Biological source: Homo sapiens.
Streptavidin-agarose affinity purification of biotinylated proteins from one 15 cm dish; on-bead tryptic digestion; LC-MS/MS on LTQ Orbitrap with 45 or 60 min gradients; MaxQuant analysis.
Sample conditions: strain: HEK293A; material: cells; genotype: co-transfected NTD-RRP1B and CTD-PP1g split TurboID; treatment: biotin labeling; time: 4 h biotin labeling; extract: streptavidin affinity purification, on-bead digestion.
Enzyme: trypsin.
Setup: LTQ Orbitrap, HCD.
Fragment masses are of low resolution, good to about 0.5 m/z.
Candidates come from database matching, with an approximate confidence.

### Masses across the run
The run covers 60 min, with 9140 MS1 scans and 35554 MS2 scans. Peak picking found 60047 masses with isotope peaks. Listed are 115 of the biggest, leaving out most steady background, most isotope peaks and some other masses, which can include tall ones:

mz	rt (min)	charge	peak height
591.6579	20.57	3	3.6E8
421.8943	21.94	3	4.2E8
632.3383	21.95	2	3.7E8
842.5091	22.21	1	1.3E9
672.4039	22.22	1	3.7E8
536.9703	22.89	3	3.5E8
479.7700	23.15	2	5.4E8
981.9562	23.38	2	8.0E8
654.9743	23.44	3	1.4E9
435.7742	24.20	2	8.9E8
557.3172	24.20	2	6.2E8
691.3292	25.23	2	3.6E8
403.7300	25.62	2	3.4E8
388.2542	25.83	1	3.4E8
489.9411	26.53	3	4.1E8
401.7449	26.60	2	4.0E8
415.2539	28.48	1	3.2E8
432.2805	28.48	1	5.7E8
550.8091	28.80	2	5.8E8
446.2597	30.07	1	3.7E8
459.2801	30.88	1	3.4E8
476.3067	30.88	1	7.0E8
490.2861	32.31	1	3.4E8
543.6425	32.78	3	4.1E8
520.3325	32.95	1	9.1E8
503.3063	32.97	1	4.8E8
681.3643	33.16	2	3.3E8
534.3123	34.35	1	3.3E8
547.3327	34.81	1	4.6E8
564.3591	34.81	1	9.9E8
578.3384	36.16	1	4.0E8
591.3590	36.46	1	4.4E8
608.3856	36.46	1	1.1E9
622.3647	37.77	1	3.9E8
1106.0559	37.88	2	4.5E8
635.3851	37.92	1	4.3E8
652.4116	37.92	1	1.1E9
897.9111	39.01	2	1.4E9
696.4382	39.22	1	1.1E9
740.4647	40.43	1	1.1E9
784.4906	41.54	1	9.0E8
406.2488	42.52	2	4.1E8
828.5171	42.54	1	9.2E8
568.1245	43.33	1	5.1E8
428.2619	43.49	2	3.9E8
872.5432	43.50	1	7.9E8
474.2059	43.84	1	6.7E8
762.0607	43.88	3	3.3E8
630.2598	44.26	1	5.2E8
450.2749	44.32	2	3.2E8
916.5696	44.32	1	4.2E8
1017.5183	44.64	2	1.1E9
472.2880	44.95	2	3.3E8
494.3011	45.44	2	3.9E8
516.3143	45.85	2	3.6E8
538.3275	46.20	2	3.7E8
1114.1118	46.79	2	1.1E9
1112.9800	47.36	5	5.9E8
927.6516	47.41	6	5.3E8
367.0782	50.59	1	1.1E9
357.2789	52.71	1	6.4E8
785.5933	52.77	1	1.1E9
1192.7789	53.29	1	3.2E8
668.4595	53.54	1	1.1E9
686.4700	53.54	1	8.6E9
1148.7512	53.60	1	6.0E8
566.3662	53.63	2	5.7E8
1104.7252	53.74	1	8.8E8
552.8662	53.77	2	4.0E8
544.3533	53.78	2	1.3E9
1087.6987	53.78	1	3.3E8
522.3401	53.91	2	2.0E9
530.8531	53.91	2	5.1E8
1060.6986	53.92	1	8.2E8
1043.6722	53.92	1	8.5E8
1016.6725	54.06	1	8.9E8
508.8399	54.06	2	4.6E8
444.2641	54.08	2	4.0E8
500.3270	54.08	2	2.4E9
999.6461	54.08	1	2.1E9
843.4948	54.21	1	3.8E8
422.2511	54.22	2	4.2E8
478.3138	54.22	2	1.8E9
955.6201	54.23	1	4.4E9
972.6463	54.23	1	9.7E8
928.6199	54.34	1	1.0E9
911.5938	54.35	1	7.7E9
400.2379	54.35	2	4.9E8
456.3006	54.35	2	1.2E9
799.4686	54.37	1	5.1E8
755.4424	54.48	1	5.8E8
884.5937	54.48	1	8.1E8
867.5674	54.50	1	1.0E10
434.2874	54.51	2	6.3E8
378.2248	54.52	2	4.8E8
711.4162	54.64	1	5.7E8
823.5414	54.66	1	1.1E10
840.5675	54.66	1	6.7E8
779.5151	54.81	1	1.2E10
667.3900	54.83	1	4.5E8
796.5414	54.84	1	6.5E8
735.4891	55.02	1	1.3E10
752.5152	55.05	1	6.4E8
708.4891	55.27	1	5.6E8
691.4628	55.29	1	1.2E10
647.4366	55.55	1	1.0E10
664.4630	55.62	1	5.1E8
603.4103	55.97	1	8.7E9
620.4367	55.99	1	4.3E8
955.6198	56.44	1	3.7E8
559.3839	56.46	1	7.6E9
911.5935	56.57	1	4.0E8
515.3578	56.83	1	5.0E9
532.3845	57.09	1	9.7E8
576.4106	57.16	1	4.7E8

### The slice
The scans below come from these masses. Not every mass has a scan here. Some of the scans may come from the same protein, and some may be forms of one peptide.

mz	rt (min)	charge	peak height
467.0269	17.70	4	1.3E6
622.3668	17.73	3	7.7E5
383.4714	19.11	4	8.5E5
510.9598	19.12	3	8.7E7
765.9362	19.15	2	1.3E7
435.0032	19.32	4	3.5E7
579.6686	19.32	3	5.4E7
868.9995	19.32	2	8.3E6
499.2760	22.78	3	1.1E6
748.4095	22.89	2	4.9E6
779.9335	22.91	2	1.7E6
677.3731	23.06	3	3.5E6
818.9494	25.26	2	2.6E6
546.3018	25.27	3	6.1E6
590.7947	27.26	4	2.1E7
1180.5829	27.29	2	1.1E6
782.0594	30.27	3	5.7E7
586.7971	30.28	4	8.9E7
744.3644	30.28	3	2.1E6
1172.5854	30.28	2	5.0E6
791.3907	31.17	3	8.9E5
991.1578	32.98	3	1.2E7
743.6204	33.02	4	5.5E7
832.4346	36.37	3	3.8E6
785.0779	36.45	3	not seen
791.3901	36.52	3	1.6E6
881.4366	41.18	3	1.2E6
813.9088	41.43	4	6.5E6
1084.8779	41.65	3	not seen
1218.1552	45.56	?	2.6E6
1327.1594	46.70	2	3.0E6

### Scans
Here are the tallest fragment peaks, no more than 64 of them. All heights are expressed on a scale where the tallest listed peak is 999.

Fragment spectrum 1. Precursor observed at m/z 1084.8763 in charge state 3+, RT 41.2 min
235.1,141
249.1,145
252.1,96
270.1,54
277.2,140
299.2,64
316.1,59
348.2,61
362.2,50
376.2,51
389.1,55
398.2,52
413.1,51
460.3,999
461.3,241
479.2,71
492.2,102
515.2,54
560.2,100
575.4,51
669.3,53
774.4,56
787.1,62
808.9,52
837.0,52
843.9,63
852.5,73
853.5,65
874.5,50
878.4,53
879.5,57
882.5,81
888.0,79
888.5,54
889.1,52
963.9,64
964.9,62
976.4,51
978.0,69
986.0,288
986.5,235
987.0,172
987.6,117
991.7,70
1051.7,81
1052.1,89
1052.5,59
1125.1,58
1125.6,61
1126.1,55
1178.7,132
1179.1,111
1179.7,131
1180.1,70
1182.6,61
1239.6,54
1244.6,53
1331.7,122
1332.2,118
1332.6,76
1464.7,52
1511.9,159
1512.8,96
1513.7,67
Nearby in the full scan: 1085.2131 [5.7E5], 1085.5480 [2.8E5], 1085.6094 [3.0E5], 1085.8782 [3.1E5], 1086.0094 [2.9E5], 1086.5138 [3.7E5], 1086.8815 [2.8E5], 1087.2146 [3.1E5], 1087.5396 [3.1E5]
Labelled peaks:
- 460.3: y4
- 575.4: y5
- 669.3: y12 2+
- 986.0: y19 2+
- 1051.7: y20 2+
- 1125.1: y21 2+
- 277.2: b2
- 348.2: b3
- 882.5: y8-NH3
- 249.1: a2
- 461.3: y4 M+1
Top candidate: IYAEDPSNNFMPVAGPLVHLSTPRADPSTR
Probability correct: 0.90
From: Methylcrotonoyl-CoA carboxylase subunit alpha, mitochondrial (MCCC1, Q96RQ3)

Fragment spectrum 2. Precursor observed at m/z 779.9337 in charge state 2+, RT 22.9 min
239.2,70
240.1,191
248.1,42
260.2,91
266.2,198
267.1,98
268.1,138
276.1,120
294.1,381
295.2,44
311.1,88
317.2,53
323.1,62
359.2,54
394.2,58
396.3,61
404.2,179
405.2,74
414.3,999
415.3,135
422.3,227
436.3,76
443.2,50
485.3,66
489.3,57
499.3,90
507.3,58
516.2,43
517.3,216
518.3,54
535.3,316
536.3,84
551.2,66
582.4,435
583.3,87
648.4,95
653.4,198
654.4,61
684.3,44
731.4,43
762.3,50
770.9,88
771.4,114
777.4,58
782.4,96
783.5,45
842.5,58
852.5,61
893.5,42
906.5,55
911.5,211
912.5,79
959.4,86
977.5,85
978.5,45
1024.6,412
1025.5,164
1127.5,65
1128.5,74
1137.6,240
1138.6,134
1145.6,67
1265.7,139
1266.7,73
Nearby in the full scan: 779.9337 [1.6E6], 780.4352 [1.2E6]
Labelled peaks:
- 260.2: y2
- 317.2: y3
- 414.3: y4
- 485.3: y5
- 582.4: y6
- 653.4: y7
- 782.4: y8
- 911.5: y9
- 1024.6: y10
- 1137.6: y11
- 1265.7: y12
- 294.1: b2
- 422.3: b3
- 535.3: b4
- 648.4: b5
- 777.4: b6
- 906.5: b7
- 977.5: b8
- 489.3: b8 2+
- 1145.6: b10
- 396.3: y4-H2O
- 893.5: y9-H2O
- 276.1: b2-H2O
- 404.2: b3-H2O
- 517.3: b4-H2O
- 959.4: b8-H2O
- 1127.5: b10-H2O
- 1128.5: b10-NH3
- 266.2: a2
- 394.2: a3
- 507.3: a4
- 770.9: parent-H2O 2+
- 415.3: y4 M+1
- 536.3: b4 M+1
- 583.3: y6 M+1
- 654.4: y7 M+1
- 783.5: y8 M+1
- 912.5: y9 M+1
- 978.5: b8 M+1
- 1025.5: y10 M+1
- 1138.6: y11 M+1
- 1266.7: y12 M+1
Top candidate: (+27.99)-HQKIIEEAPAPGIK
Probability correct: 0.70
From: Methylcrotonoyl-CoA carboxylase subunit alpha, mitochondrial (MCCC1, Q96RQ3), if the peptide is right

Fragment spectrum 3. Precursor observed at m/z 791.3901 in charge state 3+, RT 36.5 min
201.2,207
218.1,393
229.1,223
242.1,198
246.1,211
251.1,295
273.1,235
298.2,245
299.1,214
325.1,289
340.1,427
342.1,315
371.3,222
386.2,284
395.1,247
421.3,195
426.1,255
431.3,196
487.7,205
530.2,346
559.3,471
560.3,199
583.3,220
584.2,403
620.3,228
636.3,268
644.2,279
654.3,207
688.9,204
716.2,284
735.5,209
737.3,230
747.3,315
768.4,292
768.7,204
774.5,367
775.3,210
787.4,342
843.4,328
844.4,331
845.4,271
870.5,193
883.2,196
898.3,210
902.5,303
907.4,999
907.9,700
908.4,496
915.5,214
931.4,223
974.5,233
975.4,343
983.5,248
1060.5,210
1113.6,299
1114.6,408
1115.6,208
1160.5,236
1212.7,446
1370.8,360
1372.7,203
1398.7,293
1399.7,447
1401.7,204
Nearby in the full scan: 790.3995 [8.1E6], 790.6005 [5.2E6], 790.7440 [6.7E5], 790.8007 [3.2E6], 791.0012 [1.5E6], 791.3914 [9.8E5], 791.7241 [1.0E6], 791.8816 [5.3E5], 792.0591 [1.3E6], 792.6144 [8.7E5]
Labelled peaks: none made
Top candidate: no peptide assigned

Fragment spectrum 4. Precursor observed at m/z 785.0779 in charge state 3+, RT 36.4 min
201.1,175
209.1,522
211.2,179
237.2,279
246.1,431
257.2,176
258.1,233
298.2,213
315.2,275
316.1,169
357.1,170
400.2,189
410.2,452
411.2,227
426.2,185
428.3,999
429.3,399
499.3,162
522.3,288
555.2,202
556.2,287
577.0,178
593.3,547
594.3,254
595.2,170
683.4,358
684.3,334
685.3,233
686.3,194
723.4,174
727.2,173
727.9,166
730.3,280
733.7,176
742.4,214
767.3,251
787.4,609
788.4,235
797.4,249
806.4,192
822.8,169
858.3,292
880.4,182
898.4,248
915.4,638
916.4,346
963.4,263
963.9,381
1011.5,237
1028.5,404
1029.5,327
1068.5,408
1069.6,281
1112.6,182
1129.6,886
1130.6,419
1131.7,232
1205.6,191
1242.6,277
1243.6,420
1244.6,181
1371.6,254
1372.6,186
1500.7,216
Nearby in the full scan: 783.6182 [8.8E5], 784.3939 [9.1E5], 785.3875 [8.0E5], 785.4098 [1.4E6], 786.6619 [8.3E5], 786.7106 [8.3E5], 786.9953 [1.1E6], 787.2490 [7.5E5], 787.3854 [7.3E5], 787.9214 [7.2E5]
Labelled peaks:
- 246.1: y2
- 522.3: y4
- 593.3: y5
- 730.3: y6
- 787.4: y7
- 915.4: y8
- 1028.5: y9
- 1129.6: y10
- 1242.6: y11
- 1371.6: y12
- 1500.7: y13
- 858.3: y15 2+
- 963.9: y17 2+
- 723.4: y19 3+
- 315.2: b3
- 428.3: b4
- 727.2: b20 3+
- 898.4: y8-NH3
- 298.2: b3-NH3
- 410.2: b4-H2O
- 400.2: a4
- 556.2: b10 2+ or y10-H2O 2+
- 429.3: b4 M+1
- 594.3: y5 M+1
- 788.4: y7 M+1
- 1029.5: y9 M+1
- 1130.6: y10 M+1
- 1372.6: y12 M+1
Top candidate: GEKIPLSQEEITLQGHAFEAR
Probability correct: 0.99
From: Methylcrotonoyl-CoA carboxylase subunit alpha, mitochondrial (MCCC1, Q96RQ3)

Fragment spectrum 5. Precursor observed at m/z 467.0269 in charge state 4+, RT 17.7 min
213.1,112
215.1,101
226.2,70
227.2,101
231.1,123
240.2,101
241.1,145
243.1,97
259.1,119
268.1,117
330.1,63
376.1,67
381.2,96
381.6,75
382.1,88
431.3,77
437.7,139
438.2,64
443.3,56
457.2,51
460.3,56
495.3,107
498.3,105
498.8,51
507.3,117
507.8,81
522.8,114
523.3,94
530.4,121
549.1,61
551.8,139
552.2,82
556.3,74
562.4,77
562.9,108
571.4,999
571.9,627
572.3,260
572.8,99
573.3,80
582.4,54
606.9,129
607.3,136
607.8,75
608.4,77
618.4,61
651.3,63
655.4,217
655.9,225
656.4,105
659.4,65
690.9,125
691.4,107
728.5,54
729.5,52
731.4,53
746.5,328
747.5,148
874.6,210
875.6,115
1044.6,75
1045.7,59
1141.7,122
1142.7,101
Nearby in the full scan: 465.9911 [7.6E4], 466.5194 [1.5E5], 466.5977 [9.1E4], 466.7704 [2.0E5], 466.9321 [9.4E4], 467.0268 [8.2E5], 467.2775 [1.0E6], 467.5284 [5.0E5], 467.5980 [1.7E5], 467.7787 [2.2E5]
Labelled peaks:
- 431.3: y3
- 530.4: y4
- 659.4: y5
- 746.5: y6
- 874.6: y7
- 1044.6: y9
- 522.8: y9 2+
- 1141.7: y10
- 571.4: y10 2+
- 607.3: y11 2+
- 655.4: y12 2+
- 690.9: y13 2+
- 227.2: b2
- 556.3: b5
- 728.5: y6-H2O
- 562.4: y10-H2O 2+
- 437.7: y12 3+ or y7 2+
- 747.5: y6 M+1
- 875.6: y7 M+1
- 1045.7: y9 M+1
- 1142.7: y10 M+1
Top candidate: IIEEAPAPGIKSEVRKK
Probability correct: 0.99
From: Methylcrotonoyl-CoA carboxylase subunit alpha, mitochondrial (MCCC1, Q96RQ3)

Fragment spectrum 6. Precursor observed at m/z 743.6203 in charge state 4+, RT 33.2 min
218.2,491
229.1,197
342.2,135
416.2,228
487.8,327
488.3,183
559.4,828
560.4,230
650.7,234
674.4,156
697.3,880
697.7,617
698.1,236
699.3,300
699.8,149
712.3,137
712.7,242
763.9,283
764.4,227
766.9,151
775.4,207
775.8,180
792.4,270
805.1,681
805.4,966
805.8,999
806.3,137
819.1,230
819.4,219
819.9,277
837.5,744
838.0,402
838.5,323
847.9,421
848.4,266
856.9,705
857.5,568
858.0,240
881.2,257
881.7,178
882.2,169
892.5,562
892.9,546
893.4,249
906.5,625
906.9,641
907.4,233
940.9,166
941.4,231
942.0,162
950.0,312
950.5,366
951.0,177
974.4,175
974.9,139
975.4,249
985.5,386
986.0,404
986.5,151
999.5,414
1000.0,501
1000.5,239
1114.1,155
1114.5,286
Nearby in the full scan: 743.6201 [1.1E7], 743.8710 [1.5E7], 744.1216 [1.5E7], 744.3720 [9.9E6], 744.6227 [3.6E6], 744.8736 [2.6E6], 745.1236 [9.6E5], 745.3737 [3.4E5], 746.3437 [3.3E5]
Labelled peaks:
- 218.2: y2
- 559.4: y5
- 674.4: y6
- 837.5: y7
- 974.4: y8
- 487.8: y8 2+
- 792.4: b15 2+
- 856.9: b16 2+
- 906.9: b17 2+
- 950.0: b18 2+
- 1000.0: b19 2+
- 766.9: b21 3+
- 805.4: b22 3+
- 819.4: y7-H2O
- 560.4: y5 M+1
Top candidate: ADPSTRIETGVRQGDEVSVHYDPMIAK
Probability correct: 0.90
From: Methylcrotonoyl-CoA carboxylase subunit alpha, mitochondrial (MCCC1, Q96RQ3)

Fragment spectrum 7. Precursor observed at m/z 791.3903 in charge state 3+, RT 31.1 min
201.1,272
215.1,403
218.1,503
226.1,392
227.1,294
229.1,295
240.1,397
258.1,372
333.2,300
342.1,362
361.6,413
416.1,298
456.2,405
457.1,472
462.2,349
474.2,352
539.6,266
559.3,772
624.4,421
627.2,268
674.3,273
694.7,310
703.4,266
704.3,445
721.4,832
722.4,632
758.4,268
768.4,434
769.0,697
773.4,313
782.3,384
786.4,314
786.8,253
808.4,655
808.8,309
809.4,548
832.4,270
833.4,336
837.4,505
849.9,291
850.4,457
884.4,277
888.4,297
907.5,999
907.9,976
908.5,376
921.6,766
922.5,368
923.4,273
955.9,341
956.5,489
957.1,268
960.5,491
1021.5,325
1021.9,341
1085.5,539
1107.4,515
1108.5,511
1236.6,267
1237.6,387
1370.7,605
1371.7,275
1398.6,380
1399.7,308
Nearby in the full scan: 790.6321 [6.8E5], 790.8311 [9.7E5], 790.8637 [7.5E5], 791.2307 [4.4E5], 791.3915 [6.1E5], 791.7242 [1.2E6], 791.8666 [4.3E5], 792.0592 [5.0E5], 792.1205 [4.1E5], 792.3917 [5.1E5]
Labelled peaks:
- 218.1: y2
- 462.2: y4
- 559.3: y5
- 674.3: y6
- 837.4: y7
- 956.5: b9
- 1085.5: b10
- 1398.6: b13
- 768.4: b14 2+
- 907.5: b16 2+
- 955.9: b17 2+
- 1021.9: b18 2+
- 215.1: a2
- 201.1: y2-NH3 or b4 2+
- 849.9: b15 2+ or y15-H2O 2+
- 1399.7: b13 M+1
Top candidate: IETGVRQGDEVS(+27.99)VHYDPMIAK
Probability correct: 0.30
From: Methylcrotonoyl-CoA carboxylase subunit alpha, mitochondrial (MCCC1, Q96RQ3), if the peptide is right

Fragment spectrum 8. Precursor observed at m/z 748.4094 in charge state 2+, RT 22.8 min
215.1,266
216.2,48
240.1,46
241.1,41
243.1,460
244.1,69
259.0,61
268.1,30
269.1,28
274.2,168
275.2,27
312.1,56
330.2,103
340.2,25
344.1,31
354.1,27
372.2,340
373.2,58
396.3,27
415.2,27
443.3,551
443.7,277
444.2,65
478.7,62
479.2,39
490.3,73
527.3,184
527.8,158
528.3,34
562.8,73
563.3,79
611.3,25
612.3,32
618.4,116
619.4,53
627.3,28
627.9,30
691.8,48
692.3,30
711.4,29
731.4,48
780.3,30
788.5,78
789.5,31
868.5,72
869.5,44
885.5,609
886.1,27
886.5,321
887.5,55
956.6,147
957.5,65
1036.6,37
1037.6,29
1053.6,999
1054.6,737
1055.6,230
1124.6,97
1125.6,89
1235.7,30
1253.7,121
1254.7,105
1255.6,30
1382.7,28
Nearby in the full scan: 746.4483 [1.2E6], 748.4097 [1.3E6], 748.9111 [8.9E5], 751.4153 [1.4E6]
Labelled peaks:
- 274.2: y2
- 490.3: y4
- 618.4: y5
- 731.4: y6
- 788.5: y7
- 885.5: y8
- 443.7: y8 2+
- 956.6: y9
- 478.7: y9 2+
- 1053.6: y10
- 527.3: y10 2+
- 1124.6: y11
- 562.8: y11 2+
- 1253.7: y12
- 627.3: y12 2+
- 1382.7: y13
- 691.8: y13 2+
- 243.1: b2
- 372.2: b3
- 611.3: b6
- 868.5: y8-NH3
- 1036.6: y10-NH3
- 1235.7: y12-H2O
- 354.1: b3-H2O
- 215.1: a2
- 344.1: a3
- 415.2: a4
- 373.2: b3 M+1
- 619.4: y5 M+1
- 789.5: y7 M+1
- 869.5: y8-NH3 M+1
- 957.5: y9 M+1
- 1037.6: y10-NH3 M+1
- 1054.6: y10 M+1
- 1254.7: y12 M+1
Top candidate: IEEAPAPGIKSEVR
Probability correct: 0.99
From: Methylcrotonoyl-CoA carboxylase subunit alpha, mitochondrial (MCCC1, Q96RQ3)

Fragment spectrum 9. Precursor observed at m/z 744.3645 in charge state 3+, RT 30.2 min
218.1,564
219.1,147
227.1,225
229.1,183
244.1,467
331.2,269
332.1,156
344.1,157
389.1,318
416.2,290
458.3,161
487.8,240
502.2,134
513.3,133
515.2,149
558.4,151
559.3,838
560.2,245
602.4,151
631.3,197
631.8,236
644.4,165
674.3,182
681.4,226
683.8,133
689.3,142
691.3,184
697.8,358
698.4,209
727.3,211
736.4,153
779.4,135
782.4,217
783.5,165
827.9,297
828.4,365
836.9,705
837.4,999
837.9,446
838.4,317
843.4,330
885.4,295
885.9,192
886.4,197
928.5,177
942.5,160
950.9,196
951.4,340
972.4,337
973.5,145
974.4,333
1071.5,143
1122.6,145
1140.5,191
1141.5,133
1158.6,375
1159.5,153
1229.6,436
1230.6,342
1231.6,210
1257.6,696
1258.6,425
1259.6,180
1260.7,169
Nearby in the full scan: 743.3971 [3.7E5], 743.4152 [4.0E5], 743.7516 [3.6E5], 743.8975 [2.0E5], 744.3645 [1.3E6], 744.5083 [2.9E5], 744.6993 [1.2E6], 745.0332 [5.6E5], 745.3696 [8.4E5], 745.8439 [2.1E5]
Relative to scan 6, this peptide measures about 740.38 Da lighter. Recurring here: scan 6's y2, y5, y6, y7, y8 and y8 2+.
Labelled peaks:
- 218.1: y2
- 331.2: y3
- 559.3: y5
- 674.3: y6
- 837.4: y7
- 974.4: y8
- 487.8: y8 2+
- 502.2: y13 3+
- 843.4: b8
- 972.4: b9
- 1071.5: b10
- 1158.6: b11
- 1257.6: b12
- 697.8: b13 2+
- 779.4: b14 2+
- 836.9: b15 2+
- 885.4: b16 2+
- 951.4: b17 2+
- 1140.5: b11-H2O
- 827.9: b15-H2O 2+
- 515.2: a5 or y14-H2O 3+
- 560.2: y5 M+1
- 973.5: b9 M+1
- 1141.5: b11-H2O M+1
- 1159.5: b11 M+1
- 1258.6: b12 M+1
Top candidate: ETGVRQGDEVSVHYDPMIAK
Probability correct: 0.99
From: Methylcrotonoyl-CoA carboxylase subunit alpha, mitochondrial (MCCC1, Q96RQ3)

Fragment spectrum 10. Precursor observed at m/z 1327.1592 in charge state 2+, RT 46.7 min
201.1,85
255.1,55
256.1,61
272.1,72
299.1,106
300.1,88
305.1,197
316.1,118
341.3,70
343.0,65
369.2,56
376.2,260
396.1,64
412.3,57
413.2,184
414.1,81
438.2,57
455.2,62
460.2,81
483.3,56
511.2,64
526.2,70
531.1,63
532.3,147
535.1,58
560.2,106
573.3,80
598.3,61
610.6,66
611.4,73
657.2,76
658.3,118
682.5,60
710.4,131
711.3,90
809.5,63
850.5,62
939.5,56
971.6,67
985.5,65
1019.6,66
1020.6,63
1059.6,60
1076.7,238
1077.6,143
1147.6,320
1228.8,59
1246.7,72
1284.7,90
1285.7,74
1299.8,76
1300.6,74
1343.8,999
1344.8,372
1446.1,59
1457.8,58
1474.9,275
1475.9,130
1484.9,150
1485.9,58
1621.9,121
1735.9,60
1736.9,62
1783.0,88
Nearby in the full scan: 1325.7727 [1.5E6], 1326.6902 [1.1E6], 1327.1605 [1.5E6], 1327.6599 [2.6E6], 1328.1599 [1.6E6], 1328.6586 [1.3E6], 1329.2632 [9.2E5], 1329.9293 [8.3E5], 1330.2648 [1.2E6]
Labelled peaks:
- 272.1: y2
- 460.2: y4
- 573.3: y5
- 710.4: y6
- 809.5: y7
- 1019.6: y9
- 1076.7: y10
- 1147.6: y11
- 1246.7: y12
- 1343.8: y13
- 1474.9: y14
- 1621.9: y15
- 1735.9: y16
- 305.1: b2
- 376.2: b3
- 255.1: y2-NH3
- 1059.6: y10-NH3
- 1228.8: y12-H2O
- 1457.8: y14-NH3
- 1077.6: y10 M+1
- 1344.8: y13 M+1
- 1475.9: y14 M+1
- 1736.9: y16 M+1
Top candidate: (+27.99)-IYAEDPSNNFMPVAGPLVHLSTPR
Probability correct: 0.85
From: Methylcrotonoyl-CoA carboxylase subunit alpha, mitochondrial (MCCC1, Q96RQ3)

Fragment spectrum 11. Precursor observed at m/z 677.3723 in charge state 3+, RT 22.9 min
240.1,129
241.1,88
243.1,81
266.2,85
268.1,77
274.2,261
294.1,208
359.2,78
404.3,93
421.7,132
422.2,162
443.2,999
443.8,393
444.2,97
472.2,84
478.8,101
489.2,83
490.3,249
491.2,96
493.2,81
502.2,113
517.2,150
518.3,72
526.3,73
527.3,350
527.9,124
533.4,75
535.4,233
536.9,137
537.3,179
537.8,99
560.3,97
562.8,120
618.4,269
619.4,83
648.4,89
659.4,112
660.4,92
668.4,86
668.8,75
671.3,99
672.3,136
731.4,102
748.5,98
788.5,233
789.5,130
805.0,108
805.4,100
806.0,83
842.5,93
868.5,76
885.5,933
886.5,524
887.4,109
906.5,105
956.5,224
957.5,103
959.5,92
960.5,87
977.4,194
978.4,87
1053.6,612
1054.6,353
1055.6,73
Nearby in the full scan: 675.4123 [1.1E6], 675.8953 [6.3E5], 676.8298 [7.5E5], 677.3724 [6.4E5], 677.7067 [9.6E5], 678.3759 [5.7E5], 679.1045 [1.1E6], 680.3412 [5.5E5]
Relative to scan 8, this peptide measures about 534.29 Da heavier. The peaks in common include that scan's y7, y8, y8 2+, y9, y9 2+, y10, y10 2+ and y11 2+. Moved by the same mass: that scan's b3 to 906.5 (b7 here).
Labelled peaks:
- 274.2: y2
- 490.3: y4
- 618.4: y5
- 731.4: y6
- 788.5: y7
- 885.5: y8
- 443.2: y8 2+
- 956.5: y9
- 478.8: y9 2+
- 1053.6: y10
- 527.3: y10 2+
- 562.8: y11 2+
- 748.5: y14 2+
- 805.0: y15 2+
- 294.1: b2
- 422.2: b3
- 535.4: b4
- 268.1: b4 2+
- 648.4: b5
- 906.5: b7
- 977.4: b8
- 489.2: b8 2+
- 359.2: b9 3+
- 472.2: y4-H2O
- 868.5: y8-NH3
- 404.3: b3-H2O
- 517.2: b4-H2O
- 959.5: b8-H2O
- 266.2: a2
- 491.2: y4 M+1
- 619.4: y5 M+1
- 789.5: y7 M+1
- 886.5: y8 M+1
- 957.5: y9 M+1
- 978.4: b8 M+1
- 1054.6: y10 M+1
Top candidate: (+27.99)-HQKIIEEAPAPGIKSEVR
Probability correct: 0.80
Also possible: HQK(+27.99)IIEEAPAPGIKSEVR 0.05
The site of the modification is ambiguous.
From: Methylcrotonoyl-CoA carboxylase subunit alpha, mitochondrial (MCCC1, Q96RQ3)

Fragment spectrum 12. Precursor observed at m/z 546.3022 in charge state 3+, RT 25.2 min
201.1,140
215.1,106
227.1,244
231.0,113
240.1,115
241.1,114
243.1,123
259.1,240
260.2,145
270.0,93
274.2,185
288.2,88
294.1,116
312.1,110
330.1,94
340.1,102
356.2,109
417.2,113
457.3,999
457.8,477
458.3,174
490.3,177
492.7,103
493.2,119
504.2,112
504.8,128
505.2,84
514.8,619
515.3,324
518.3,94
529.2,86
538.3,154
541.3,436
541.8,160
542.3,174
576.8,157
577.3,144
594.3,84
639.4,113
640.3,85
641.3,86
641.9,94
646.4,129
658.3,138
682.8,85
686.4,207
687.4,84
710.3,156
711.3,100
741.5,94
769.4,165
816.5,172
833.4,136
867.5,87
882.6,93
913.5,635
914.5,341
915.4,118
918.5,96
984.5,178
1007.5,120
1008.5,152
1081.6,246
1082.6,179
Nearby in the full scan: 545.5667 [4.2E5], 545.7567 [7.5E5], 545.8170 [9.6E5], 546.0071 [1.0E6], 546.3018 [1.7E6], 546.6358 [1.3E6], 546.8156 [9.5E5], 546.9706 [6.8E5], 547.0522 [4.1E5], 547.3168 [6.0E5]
Compared with scan 5, this peptide measures about 228.19 Da lighter. Shared peaks include scan 5's b2. Moved by the same mass, divided by the ion's charge: scan 5's y6 to 518.3 (y4 here), y7 to 646.4 (y5 here), y9 to 816.5 (y7 here), y10 to 913.5 (y8 here), y10 2+ to 457.3 (y8 2+ here).
Labelled peaks:
- 274.2: y2
- 518.3: y4
- 646.4: y5
- 816.5: y7
- 913.5: y8
- 457.3: y8 2+
- 984.5: y9
- 493.2: y9 2+
- 1081.6: y10
- 541.3: y10 2+
- 576.8: y11 2+
- 641.3: y12 2+
- 227.1: b2
- 356.2: b3
- 682.8: b13 2+
- 538.3: b5-H2O
- 914.5: y8 M+1
- 1082.6: y10 M+1
Top candidate: IIEEAPAPGIKS(+27.99)EVR
Probability correct: 0.85
From: Methylcrotonoyl-CoA carboxylase subunit alpha, mitochondrial (MCCC1, Q96RQ3)

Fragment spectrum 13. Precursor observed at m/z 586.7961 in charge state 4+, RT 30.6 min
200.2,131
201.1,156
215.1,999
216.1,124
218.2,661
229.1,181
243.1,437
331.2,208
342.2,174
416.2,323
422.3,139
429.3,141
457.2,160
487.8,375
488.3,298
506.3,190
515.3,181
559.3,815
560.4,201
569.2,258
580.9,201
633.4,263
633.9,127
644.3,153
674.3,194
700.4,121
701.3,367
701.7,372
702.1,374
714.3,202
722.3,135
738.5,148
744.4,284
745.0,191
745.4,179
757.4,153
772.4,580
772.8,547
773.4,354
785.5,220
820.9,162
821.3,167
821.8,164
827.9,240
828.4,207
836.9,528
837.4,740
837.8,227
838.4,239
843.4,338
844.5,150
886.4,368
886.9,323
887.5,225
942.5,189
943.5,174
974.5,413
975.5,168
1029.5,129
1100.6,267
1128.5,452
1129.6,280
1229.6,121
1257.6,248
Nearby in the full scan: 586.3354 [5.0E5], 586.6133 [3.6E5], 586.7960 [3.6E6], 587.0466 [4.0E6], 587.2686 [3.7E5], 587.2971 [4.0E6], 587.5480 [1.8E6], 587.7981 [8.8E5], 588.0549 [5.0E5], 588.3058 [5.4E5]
Against scan 9, the neutral mass is about 113.08 Da heavier. The two peak together, so the shorter may have broken off the longer in the ion source. Recurring here: that scan's y2, y3, y5, y6, y7, y8 and y8 2+. Shifted by that mass, divided by the ion's charge: scan 9's b16 2+ to 942.5 (b17 2+ here).
Labelled peaks:
- 218.2: y2
- 331.2: y3
- 559.3: y5
- 674.3: y6
- 837.4: y7
- 974.5: y8
- 487.8: y8 2+
- 580.9: y10 2+
- 701.7: y19 3+
- 243.1: b2
- 942.5: b17 2+
- 200.2: y2-H2O
- 215.1: a2
- 201.1: y2-NH3 or b4 2+
- 560.4: y5 M+1
- 975.5: y8 M+1
Top candidate: IETGVRQGDEVSVHYDPMIAK
Probability correct: 0.99
From: Methylcrotonoyl-CoA carboxylase subunit alpha, mitochondrial (MCCC1, Q96RQ3)

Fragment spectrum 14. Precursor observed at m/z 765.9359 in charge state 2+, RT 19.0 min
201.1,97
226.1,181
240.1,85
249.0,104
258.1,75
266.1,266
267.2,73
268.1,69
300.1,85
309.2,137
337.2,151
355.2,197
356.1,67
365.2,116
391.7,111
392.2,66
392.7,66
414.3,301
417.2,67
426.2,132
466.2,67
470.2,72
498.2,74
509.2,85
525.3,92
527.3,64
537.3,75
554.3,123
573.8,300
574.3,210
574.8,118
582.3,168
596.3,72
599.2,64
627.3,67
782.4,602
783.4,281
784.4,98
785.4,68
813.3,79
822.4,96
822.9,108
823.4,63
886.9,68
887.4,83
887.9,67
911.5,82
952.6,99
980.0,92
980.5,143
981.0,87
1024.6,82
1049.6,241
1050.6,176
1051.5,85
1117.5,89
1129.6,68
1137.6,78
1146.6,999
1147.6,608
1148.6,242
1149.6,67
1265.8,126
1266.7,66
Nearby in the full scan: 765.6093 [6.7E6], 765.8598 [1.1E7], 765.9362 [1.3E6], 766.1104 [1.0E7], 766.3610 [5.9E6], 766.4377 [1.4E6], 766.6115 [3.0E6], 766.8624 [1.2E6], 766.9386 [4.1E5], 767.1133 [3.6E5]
Labelled peaks:
- 414.3: y4
- 582.3: y6
- 782.4: y8
- 391.7: y8 2+
- 911.5: y9
- 1024.6: y10
- 1137.6: y11
- 1265.8: y12
- 266.1: b2
- 1117.5: b10
- 300.1: y3-NH3
- 249.0: b2-NH3
- 783.4: y8 M+1
- 1266.7: y12 M+1
Top candidate: HQKIIEEAPAPGIK
Probability correct: 0.99
From: Methylcrotonoyl-CoA carboxylase subunit alpha, mitochondrial (MCCC1, Q96RQ3)

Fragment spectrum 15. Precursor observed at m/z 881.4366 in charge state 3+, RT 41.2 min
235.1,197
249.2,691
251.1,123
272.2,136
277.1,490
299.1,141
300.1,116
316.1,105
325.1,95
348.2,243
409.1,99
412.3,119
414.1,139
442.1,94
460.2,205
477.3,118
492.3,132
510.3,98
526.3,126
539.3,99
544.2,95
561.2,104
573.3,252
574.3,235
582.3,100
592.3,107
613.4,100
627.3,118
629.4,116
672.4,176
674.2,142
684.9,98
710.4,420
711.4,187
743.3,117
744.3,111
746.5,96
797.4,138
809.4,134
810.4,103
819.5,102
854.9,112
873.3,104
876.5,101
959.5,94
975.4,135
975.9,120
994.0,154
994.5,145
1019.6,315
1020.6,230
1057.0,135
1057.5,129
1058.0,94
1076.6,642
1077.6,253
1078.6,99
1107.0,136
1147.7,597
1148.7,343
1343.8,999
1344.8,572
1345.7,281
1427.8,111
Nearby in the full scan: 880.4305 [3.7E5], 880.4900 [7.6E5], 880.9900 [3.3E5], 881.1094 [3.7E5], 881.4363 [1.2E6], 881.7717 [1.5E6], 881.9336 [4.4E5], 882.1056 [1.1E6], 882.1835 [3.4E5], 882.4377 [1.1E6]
Compared with scan 10, the neutral mass is about 11.02 Da lighter. The peaks in common include that scan's y4, y5, y6, y7, y9, y10, y11 and y13.
Labelled peaks:
- 272.2: y2
- 460.2: y4
- 573.3: y5
- 710.4: y6
- 809.4: y7
- 1019.6: y9
- 510.3: y9 2+
- 1076.6: y10
- 1147.7: y11
- 1343.8: y13
- 672.4: y13 2+
- 819.5: y15 2+
- 876.5: y16 2+
- 277.1: b2
- 348.2: b3
- 477.3: b4
- 592.3: b5
- 873.3: b8-H2O
- 249.2: a2
- 711.4: y6 M+1
- 1020.6: y9 M+1
- 1077.6: y10 M+1
- 1148.7: y11 M+1
- 1344.8: y13 M+1
Top candidate: IYAEDPSN(+0.98)NFM(+15.99)PVAGPLVHLSTPR
Probability correct: 0.65
Also possible: IYAEDPSNN(+0.98)FM(+15.99)PVAGPLVHLSTPR 0.25
The site of the modification is ambiguous.
From: Methylcrotonoyl-CoA carboxylase subunit alpha, mitochondrial (MCCC1, Q96RQ3)

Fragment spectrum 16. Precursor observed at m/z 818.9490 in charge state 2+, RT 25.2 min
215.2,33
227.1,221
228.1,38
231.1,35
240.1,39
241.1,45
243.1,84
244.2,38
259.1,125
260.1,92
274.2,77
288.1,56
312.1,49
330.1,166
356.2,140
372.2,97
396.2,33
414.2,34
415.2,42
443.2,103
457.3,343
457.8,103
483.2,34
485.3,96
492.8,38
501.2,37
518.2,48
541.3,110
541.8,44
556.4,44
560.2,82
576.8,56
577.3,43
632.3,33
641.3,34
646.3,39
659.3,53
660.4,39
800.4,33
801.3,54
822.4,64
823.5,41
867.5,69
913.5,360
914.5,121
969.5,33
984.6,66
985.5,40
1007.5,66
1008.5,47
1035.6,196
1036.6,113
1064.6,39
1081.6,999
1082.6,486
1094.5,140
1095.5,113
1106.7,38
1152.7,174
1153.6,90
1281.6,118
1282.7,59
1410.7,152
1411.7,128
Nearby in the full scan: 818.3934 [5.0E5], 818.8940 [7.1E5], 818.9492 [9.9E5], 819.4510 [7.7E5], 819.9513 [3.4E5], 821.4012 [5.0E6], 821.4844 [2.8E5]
Same neutral mass as scan 12, in a different charge state and at about the same time. Recurring here: scan 12's y5, y8, y9, y9 2+, y10, y10 2+, y11 2+ and y12 2+.
Labelled peaks:
- 274.2: y2
- 518.2: y4
- 646.3: y5
- 913.5: y8
- 984.6: y9
- 492.8: y9 2+
- 1081.6: y10
- 541.3: y10 2+
- 1152.7: y11
- 576.8: y11 2+
- 1281.6: y12
- 641.3: y12 2+
- 1410.7: y13
- 227.1: b2
- 356.2: b3
- 485.3: b4
- 556.4: b5
- 560.2: b11 2+
- 501.2: y4-NH3
- 1064.6: y10-NH3
- 457.3: y8 2+ or a4
- 914.5: y8 M+1
- 985.5: y9 M+1
- 1082.6: y10 M+1
- 1153.6: y11 M+1
- 1282.7: y12 M+1
- 1411.7: y13 M+1
Top candidate: IIEEAPAPGIKS(+27.99)EVR
Probability correct: 0.85
From: Methylcrotonoyl-CoA carboxylase subunit alpha, mitochondrial (MCCC1, Q96RQ3)

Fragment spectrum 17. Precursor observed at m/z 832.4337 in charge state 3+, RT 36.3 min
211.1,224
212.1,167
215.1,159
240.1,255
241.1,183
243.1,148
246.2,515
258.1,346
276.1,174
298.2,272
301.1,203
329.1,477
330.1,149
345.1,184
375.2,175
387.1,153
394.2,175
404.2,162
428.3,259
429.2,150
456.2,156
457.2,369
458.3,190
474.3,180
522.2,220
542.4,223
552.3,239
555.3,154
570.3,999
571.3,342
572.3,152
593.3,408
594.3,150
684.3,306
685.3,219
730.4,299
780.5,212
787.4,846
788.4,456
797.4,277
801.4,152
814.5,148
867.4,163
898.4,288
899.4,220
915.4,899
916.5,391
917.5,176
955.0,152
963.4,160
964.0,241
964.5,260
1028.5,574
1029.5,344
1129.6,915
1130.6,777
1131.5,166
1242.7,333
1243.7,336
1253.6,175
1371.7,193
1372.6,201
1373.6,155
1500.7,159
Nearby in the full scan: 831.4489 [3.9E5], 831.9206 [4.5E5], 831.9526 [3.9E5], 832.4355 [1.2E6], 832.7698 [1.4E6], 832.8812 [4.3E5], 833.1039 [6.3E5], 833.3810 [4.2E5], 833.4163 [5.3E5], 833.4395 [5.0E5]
Relative to scan 4, this peptide measures about 142.07 Da heavier. Shared peaks include scan 4's y7, y8, y9, y10, y11, y12, y13 and y17 2+. Shifted by that mass: that scan's b3 to 457.2 (b5 here), b4 to 570.3 (b6 here).
Labelled peaks:
- 246.2: y2
- 375.2: y3
- 522.2: y4
- 593.3: y5
- 730.4: y6
- 787.4: y7
- 394.2: y7 2+
- 915.4: y8
- 1028.5: y9
- 1129.6: y10
- 1242.7: y11
- 1371.7: y12
- 1500.7: y13
- 964.0: y17 2+
- 329.1: b4
- 457.2: b5
- 570.3: b6
- 780.5: b8
- 867.4: b9
- 1253.6: b12
- 684.3: b13 2+
- 898.4: y8-NH3
- 552.3: b6-H2O
- 571.3: b6 M+1
- 594.3: y5 M+1
- 788.4: y7 M+1
- 916.5: y8 M+1
- 1029.5: y9 M+1
- 1130.6: y10 M+1
- 1372.6: y12 M+1
Top candidate: AAGEKIPLSQEEITLQGHAFEAR
Probability correct: 0.99
From: Methylcrotonoyl-CoA carboxylase subunit alpha, mitochondrial (MCCC1, Q96RQ3)

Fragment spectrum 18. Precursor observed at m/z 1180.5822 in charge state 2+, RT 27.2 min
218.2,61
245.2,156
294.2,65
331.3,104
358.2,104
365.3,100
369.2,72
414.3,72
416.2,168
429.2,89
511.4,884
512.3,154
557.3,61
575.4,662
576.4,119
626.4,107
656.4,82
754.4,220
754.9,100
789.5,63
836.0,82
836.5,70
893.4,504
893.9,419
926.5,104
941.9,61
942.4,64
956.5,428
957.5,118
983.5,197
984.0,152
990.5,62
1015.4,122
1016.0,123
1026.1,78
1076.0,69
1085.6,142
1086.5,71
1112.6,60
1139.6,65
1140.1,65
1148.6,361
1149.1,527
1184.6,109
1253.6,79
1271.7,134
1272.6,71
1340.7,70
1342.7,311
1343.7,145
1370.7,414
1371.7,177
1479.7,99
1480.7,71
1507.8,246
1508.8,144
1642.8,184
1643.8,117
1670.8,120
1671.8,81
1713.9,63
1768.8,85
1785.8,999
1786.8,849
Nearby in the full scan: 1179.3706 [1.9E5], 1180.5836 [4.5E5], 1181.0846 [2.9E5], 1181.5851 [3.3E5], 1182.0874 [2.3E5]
Against scan 13, this peptide measures about 15.99 Da heavier. Recurring here: that scan's y2 and y3. Moved by the same mass: that scan's y5 to 575.4, y8 to 990.5.
Labelled peaks:
- 218.2: y2
- 331.3: y3
- 575.4: y5
- 990.5: y8
- 656.4: b6
- 956.5: b9
- 1085.6: b10
- 1184.6: b11
- 1271.7: b12
- 1370.7: b13
- 1507.8: b14
- 754.4: b14 2+
- 1670.8: b15
- 836.0: b15 2+
- 1785.8: b16
- 893.4: b16 2+
- 941.9: b17 2+
- 1015.4: b18 2+
- 557.3: y5-H2O
- 836.5: y7-NH3
- 1253.6: b12-H2O
- 1768.8: b16-NH3
- 1342.7: a13
- 1642.8: a15
- 576.4: y5 M+1
- 957.5: b9 M+1
- 1086.5: b10 M+1
- 1272.6: b12 M+1
- 1371.7: b13 M+1
- 1508.8: b14 M+1
- 1671.8: b15 M+1
- 1786.8: b16 M+1
Top candidate: IETGVRQGDEVSVHYDPM(+15.99)IAK
Probability correct: 0.99
From: Methylcrotonoyl-CoA carboxylase subunit alpha, mitochondrial (MCCC1, Q96RQ3)

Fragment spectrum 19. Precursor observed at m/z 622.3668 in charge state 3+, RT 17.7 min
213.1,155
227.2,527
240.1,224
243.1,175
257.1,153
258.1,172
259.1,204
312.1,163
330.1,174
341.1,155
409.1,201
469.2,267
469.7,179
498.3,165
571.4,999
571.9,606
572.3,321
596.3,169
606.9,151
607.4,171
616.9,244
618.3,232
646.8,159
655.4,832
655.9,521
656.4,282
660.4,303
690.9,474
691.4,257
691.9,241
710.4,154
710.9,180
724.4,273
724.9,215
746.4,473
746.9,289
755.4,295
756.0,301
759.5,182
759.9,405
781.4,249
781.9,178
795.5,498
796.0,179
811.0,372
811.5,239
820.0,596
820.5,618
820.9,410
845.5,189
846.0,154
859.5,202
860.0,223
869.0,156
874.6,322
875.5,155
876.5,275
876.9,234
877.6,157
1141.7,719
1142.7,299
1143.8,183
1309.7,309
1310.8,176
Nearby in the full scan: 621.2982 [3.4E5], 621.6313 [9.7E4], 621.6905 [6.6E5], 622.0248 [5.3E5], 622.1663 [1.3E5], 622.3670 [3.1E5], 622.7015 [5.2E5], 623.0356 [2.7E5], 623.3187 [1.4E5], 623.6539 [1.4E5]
The same neutral mass as scan 5, at another charge and at about the same time. Recurring here: that scan's b2, y6, y7, y10, y10 2+, y11 2+, y12 2+ and y13 2+.
Labelled peaks:
- 746.4: y6
- 874.6: y7
- 1141.7: y10
- 571.4: y10 2+
- 606.9: y11 2+
- 1309.7: y12
- 655.4: y12 2+
- 690.9: y13 2+
- 755.4: y14 2+
- 820.5: y15 2+
- 876.5: y16 2+
- 227.2: b2
- 724.4: b7
- 796.0: b15 2+
- 860.0: b16 2+
- 330.1: y8 3+ or y5 2+
- 875.5: y7 M+1
- 1142.7: y10 M+1
- 1310.8: y12 M+1
Top candidate: IIEEAPAPGIKSEVRKK
Probability correct: 0.99
From: Methylcrotonoyl-CoA carboxylase subunit alpha, mitochondrial (MCCC1, Q96RQ3)

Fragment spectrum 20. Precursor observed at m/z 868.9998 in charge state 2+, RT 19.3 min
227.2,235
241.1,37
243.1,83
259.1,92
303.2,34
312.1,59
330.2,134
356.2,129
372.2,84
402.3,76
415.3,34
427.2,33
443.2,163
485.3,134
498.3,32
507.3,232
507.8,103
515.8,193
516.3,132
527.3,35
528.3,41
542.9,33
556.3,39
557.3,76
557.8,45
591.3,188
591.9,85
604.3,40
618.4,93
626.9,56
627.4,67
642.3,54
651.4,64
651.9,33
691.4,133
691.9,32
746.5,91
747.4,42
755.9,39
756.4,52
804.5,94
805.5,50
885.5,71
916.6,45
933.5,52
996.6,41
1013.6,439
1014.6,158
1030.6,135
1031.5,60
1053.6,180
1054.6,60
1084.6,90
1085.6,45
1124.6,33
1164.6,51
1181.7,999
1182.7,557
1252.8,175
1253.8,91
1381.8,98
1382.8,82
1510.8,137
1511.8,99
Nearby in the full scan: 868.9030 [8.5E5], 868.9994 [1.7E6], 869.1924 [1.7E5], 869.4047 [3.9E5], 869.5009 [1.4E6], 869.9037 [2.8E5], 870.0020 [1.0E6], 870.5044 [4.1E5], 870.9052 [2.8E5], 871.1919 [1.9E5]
Relative to scan 5, this peptide measures about 128.09 Da lighter. The peaks in common include that scan's b2 and b5. Shifted by that mass: scan 5's y3 to 303.2 (y2 here), y4 to 402.3 (y3 here), y6 to 618.4 (y5 here), y7 to 746.5 (y6 here), y9 to 916.6 (y8 here).
Labelled peaks:
- 303.2: y2
- 402.3: y3
- 618.4: y5
- 746.5: y6
- 916.6: y8
- 1013.6: y9
- 507.3: y9 2+
- 1084.6: y10
- 542.9: y10 2+
- 1181.7: y11
- 591.3: y11 2+
- 1252.8: y12
- 626.9: y12 2+
- 1381.8: y13
- 691.4: y13 2+
- 1510.8: y14
- 755.9: y14 2+
- 227.2: b2
- 356.2: b3
- 485.3: b4
- 556.3: b5
- 996.6: y9-NH3
- 1164.6: y11-NH3
- 528.3: a5
- 747.4: y6 M+1
- 1014.6: y9 M+1
- 1085.6: y10 M+1
- 1182.7: y11 M+1
- 1253.8: y12 M+1
- 1382.8: y13 M+1
- 1511.8: y14 M+1
Top candidate: IIEEAPAPGIKSEVRK
Probability correct: 0.99
From: Methylcrotonoyl-CoA carboxylase subunit alpha, mitochondrial (MCCC1, Q96RQ3)

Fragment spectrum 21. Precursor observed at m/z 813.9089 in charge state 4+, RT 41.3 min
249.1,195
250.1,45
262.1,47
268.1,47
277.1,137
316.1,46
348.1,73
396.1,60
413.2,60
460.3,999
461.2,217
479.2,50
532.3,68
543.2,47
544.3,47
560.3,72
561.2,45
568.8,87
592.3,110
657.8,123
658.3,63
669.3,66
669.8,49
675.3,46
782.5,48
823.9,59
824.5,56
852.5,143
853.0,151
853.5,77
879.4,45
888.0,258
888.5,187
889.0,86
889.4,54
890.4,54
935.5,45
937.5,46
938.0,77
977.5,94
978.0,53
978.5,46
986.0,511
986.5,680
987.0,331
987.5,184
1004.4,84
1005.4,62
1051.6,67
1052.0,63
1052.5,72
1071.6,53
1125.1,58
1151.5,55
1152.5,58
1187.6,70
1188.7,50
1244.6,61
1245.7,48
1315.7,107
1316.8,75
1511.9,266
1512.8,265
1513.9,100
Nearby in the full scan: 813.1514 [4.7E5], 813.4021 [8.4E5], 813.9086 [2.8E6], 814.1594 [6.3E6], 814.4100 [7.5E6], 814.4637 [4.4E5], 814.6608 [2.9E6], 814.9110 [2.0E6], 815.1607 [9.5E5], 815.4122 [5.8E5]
The same neutral mass as scan 1, at another charge and at about the same time. The peaks in common include that scan's b2, b3, y4, y12 2+, y19 2+, y20 2+ and y21 2+.
Labelled peaks:
- 460.3: y4
- 669.3: y12 2+
- 823.9: y15 2+
- 568.8: y16 3+
- 937.5: y18 2+
- 986.0: y19 2+
- 657.8: y19 3+
- 1051.6: y20 2+
- 1125.1: y21 2+
- 277.1: b2
- 348.1: b3
- 592.3: b5
- 1004.4: b9
- 1151.5: b10
- 249.1: a2
- 852.5: y16 2+ or b16 2+
- 888.0: y17 2+ or y25 3+
- 977.5: y19-H2O 2+ or y19-NH3 2+
- 461.2: y4 M+1
- 1005.4: b9 M+1
Top candidate: IYAEDPSNNFMPVAGPLVHLSTPRADPSTR
Probability correct: 0.99
From: Methylcrotonoyl-CoA carboxylase subunit alpha, mitochondrial (MCCC1, Q96RQ3)

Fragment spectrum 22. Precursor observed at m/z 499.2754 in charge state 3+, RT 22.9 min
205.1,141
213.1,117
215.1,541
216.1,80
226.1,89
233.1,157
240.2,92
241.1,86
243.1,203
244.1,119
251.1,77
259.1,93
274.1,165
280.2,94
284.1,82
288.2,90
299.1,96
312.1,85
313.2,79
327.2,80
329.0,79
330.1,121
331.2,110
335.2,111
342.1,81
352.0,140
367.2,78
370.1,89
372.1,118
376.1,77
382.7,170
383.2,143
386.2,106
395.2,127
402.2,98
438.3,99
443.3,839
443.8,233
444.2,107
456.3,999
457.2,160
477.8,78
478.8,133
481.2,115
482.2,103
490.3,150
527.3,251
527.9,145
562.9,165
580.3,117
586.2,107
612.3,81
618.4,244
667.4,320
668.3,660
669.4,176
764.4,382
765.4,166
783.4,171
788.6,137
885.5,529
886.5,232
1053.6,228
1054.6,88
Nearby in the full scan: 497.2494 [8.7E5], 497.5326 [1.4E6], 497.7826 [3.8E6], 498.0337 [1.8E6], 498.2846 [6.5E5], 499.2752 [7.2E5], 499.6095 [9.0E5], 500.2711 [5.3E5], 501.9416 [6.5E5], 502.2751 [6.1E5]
The same neutral mass as scan 8, at another charge and at about the same time. Shared peaks include that scan's y4, y5, y7, y8, y9 2+, y10, y10 2+ and y11 2+.
Labelled peaks:
- 274.1: y2
- 490.3: y4
- 618.4: y5
- 788.6: y7
- 885.5: y8
- 478.8: y9 2+
- 1053.6: y10
- 527.3: y10 2+
- 562.9: y11 2+
- 243.1: b2
- 372.1: b3
- 383.2: b8 2+
- 612.3: b12 2+
- 215.1: a2
- 443.3: b4 or y8 2+
- 886.5: y8 M+1
- 1054.6: y10 M+1
Top candidate: IEEAPAPGIKSEVR
Probability correct: 0.99
From: Methylcrotonoyl-CoA carboxylase subunit alpha, mitochondrial (MCCC1, Q96RQ3)

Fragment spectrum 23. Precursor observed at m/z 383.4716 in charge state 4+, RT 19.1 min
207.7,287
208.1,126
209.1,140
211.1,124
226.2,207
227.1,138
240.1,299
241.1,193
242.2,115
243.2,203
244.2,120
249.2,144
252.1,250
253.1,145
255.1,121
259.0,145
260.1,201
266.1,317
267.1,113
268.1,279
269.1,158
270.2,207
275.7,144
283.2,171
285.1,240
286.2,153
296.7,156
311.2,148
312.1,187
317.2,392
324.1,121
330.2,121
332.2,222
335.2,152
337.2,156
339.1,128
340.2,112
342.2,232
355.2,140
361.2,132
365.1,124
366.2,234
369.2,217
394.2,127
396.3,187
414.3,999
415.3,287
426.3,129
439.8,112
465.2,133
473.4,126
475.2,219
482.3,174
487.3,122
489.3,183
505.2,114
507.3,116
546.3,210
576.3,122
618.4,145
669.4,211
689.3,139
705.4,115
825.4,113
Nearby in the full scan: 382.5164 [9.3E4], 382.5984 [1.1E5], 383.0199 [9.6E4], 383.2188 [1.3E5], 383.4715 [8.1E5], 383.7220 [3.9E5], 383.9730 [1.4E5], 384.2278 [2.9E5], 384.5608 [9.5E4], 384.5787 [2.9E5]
Labelled peaks:
- 260.1: y2
- 317.2: y3
- 414.3: y4
- 266.1: b2
- 394.2: b3
- 507.3: b4
- 439.8: b7 2+
- 475.2: b8 2+
- 489.3: b4-H2O
- 243.2: y2-NH3 or y5 2+
- 415.3: y4 M+1
Top candidate: HQKIIEEAPAPGIK
Probability correct: 0.99
From: Methylcrotonoyl-CoA carboxylase subunit alpha, mitochondrial (MCCC1, Q96RQ3)

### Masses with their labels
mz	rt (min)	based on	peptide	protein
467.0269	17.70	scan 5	IIEEAPAPGIKSEVRKK	MCCC1
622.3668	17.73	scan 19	IIEEAPAPGIKSEVRKK	MCCC1
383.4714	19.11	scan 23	HQKIIEEAPAPGIK	MCCC1
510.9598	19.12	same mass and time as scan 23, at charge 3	HQKIIEEAPAPGIK	MCCC1
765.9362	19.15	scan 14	HQKIIEEAPAPGIK	MCCC1
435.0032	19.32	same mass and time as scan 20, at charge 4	IIEEAPAPGIKSEVRK	MCCC1
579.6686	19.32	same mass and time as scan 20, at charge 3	IIEEAPAPGIKSEVRK	MCCC1
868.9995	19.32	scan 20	IIEEAPAPGIKSEVRK	MCCC1
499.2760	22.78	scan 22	IEEAPAPGIKSEVR	MCCC1
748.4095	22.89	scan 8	IEEAPAPGIKSEVR	MCCC1
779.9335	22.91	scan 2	(+27.99)-HQKIIEEAPAPGIK (uncertain)	MCCC1, if the peptide is right
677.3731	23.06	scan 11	(+27.99)-HQKIIEEAPAPGIKSEVR (site uncertain)	MCCC1
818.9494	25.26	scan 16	IIEEAPAPGIKS(+27.99)EVR	MCCC1
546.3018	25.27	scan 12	IIEEAPAPGIKS(+27.99)EVR	MCCC1
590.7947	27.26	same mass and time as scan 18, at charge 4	IETGVRQGDEVSVHYDPM(+15.99)IAK	MCCC1
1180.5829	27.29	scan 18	IETGVRQGDEVSVHYDPM(+15.99)IAK	MCCC1
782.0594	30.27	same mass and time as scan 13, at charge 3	IETGVRQGDEVSVHYDPMIAK	MCCC1
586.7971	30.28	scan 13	IETGVRQGDEVSVHYDPMIAK	MCCC1
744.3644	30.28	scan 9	ETGVRQGDEVSVHYDPMIAK	MCCC1
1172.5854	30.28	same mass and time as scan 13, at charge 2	IETGVRQGDEVSVHYDPMIAK	MCCC1
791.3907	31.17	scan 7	IETGVRQGDEVS(+27.99)VHYDPMIAK (only a guess)	MCCC1, if the peptide is right
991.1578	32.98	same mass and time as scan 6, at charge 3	ADPSTRIETGVRQGDEVSVHYDPMIAK	MCCC1
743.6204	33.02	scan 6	ADPSTRIETGVRQGDEVSVHYDPMIAK	MCCC1
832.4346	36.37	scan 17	AAGEKIPLSQEEITLQGHAFEAR	MCCC1
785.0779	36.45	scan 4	GEKIPLSQEEITLQGHAFEAR	MCCC1
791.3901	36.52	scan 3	unlabelled	-
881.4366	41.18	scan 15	IYAEDPSN(+0.98)NFM(+15.99)PVAGPLVHLSTPR (site uncertain)	MCCC1
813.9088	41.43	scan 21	IYAEDPSNNFMPVAGPLVHLSTPRADPSTR	MCCC1
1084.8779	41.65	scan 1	IYAEDPSNNFMPVAGPLVHLSTPRADPSTR	MCCC1
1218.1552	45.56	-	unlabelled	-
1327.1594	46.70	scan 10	(+27.99)-IYAEDPSNNFMPVAGPLVHLSTPR	MCCC1

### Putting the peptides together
- Scans 1, 4, 5, 6, 8, 9, 10, 11, 12, 13, 14, 15, 16, 17, 18, 19, 20, 21, 22 and 23: 13 peptides of Methylcrotonoyl-CoA carboxylase subunit alpha, mitochondrial (MCCC1, Q96RQ3). These scans cover residues 282-301 and 363-436 of its 725 residues. Scans 2 and 7 may belong here too.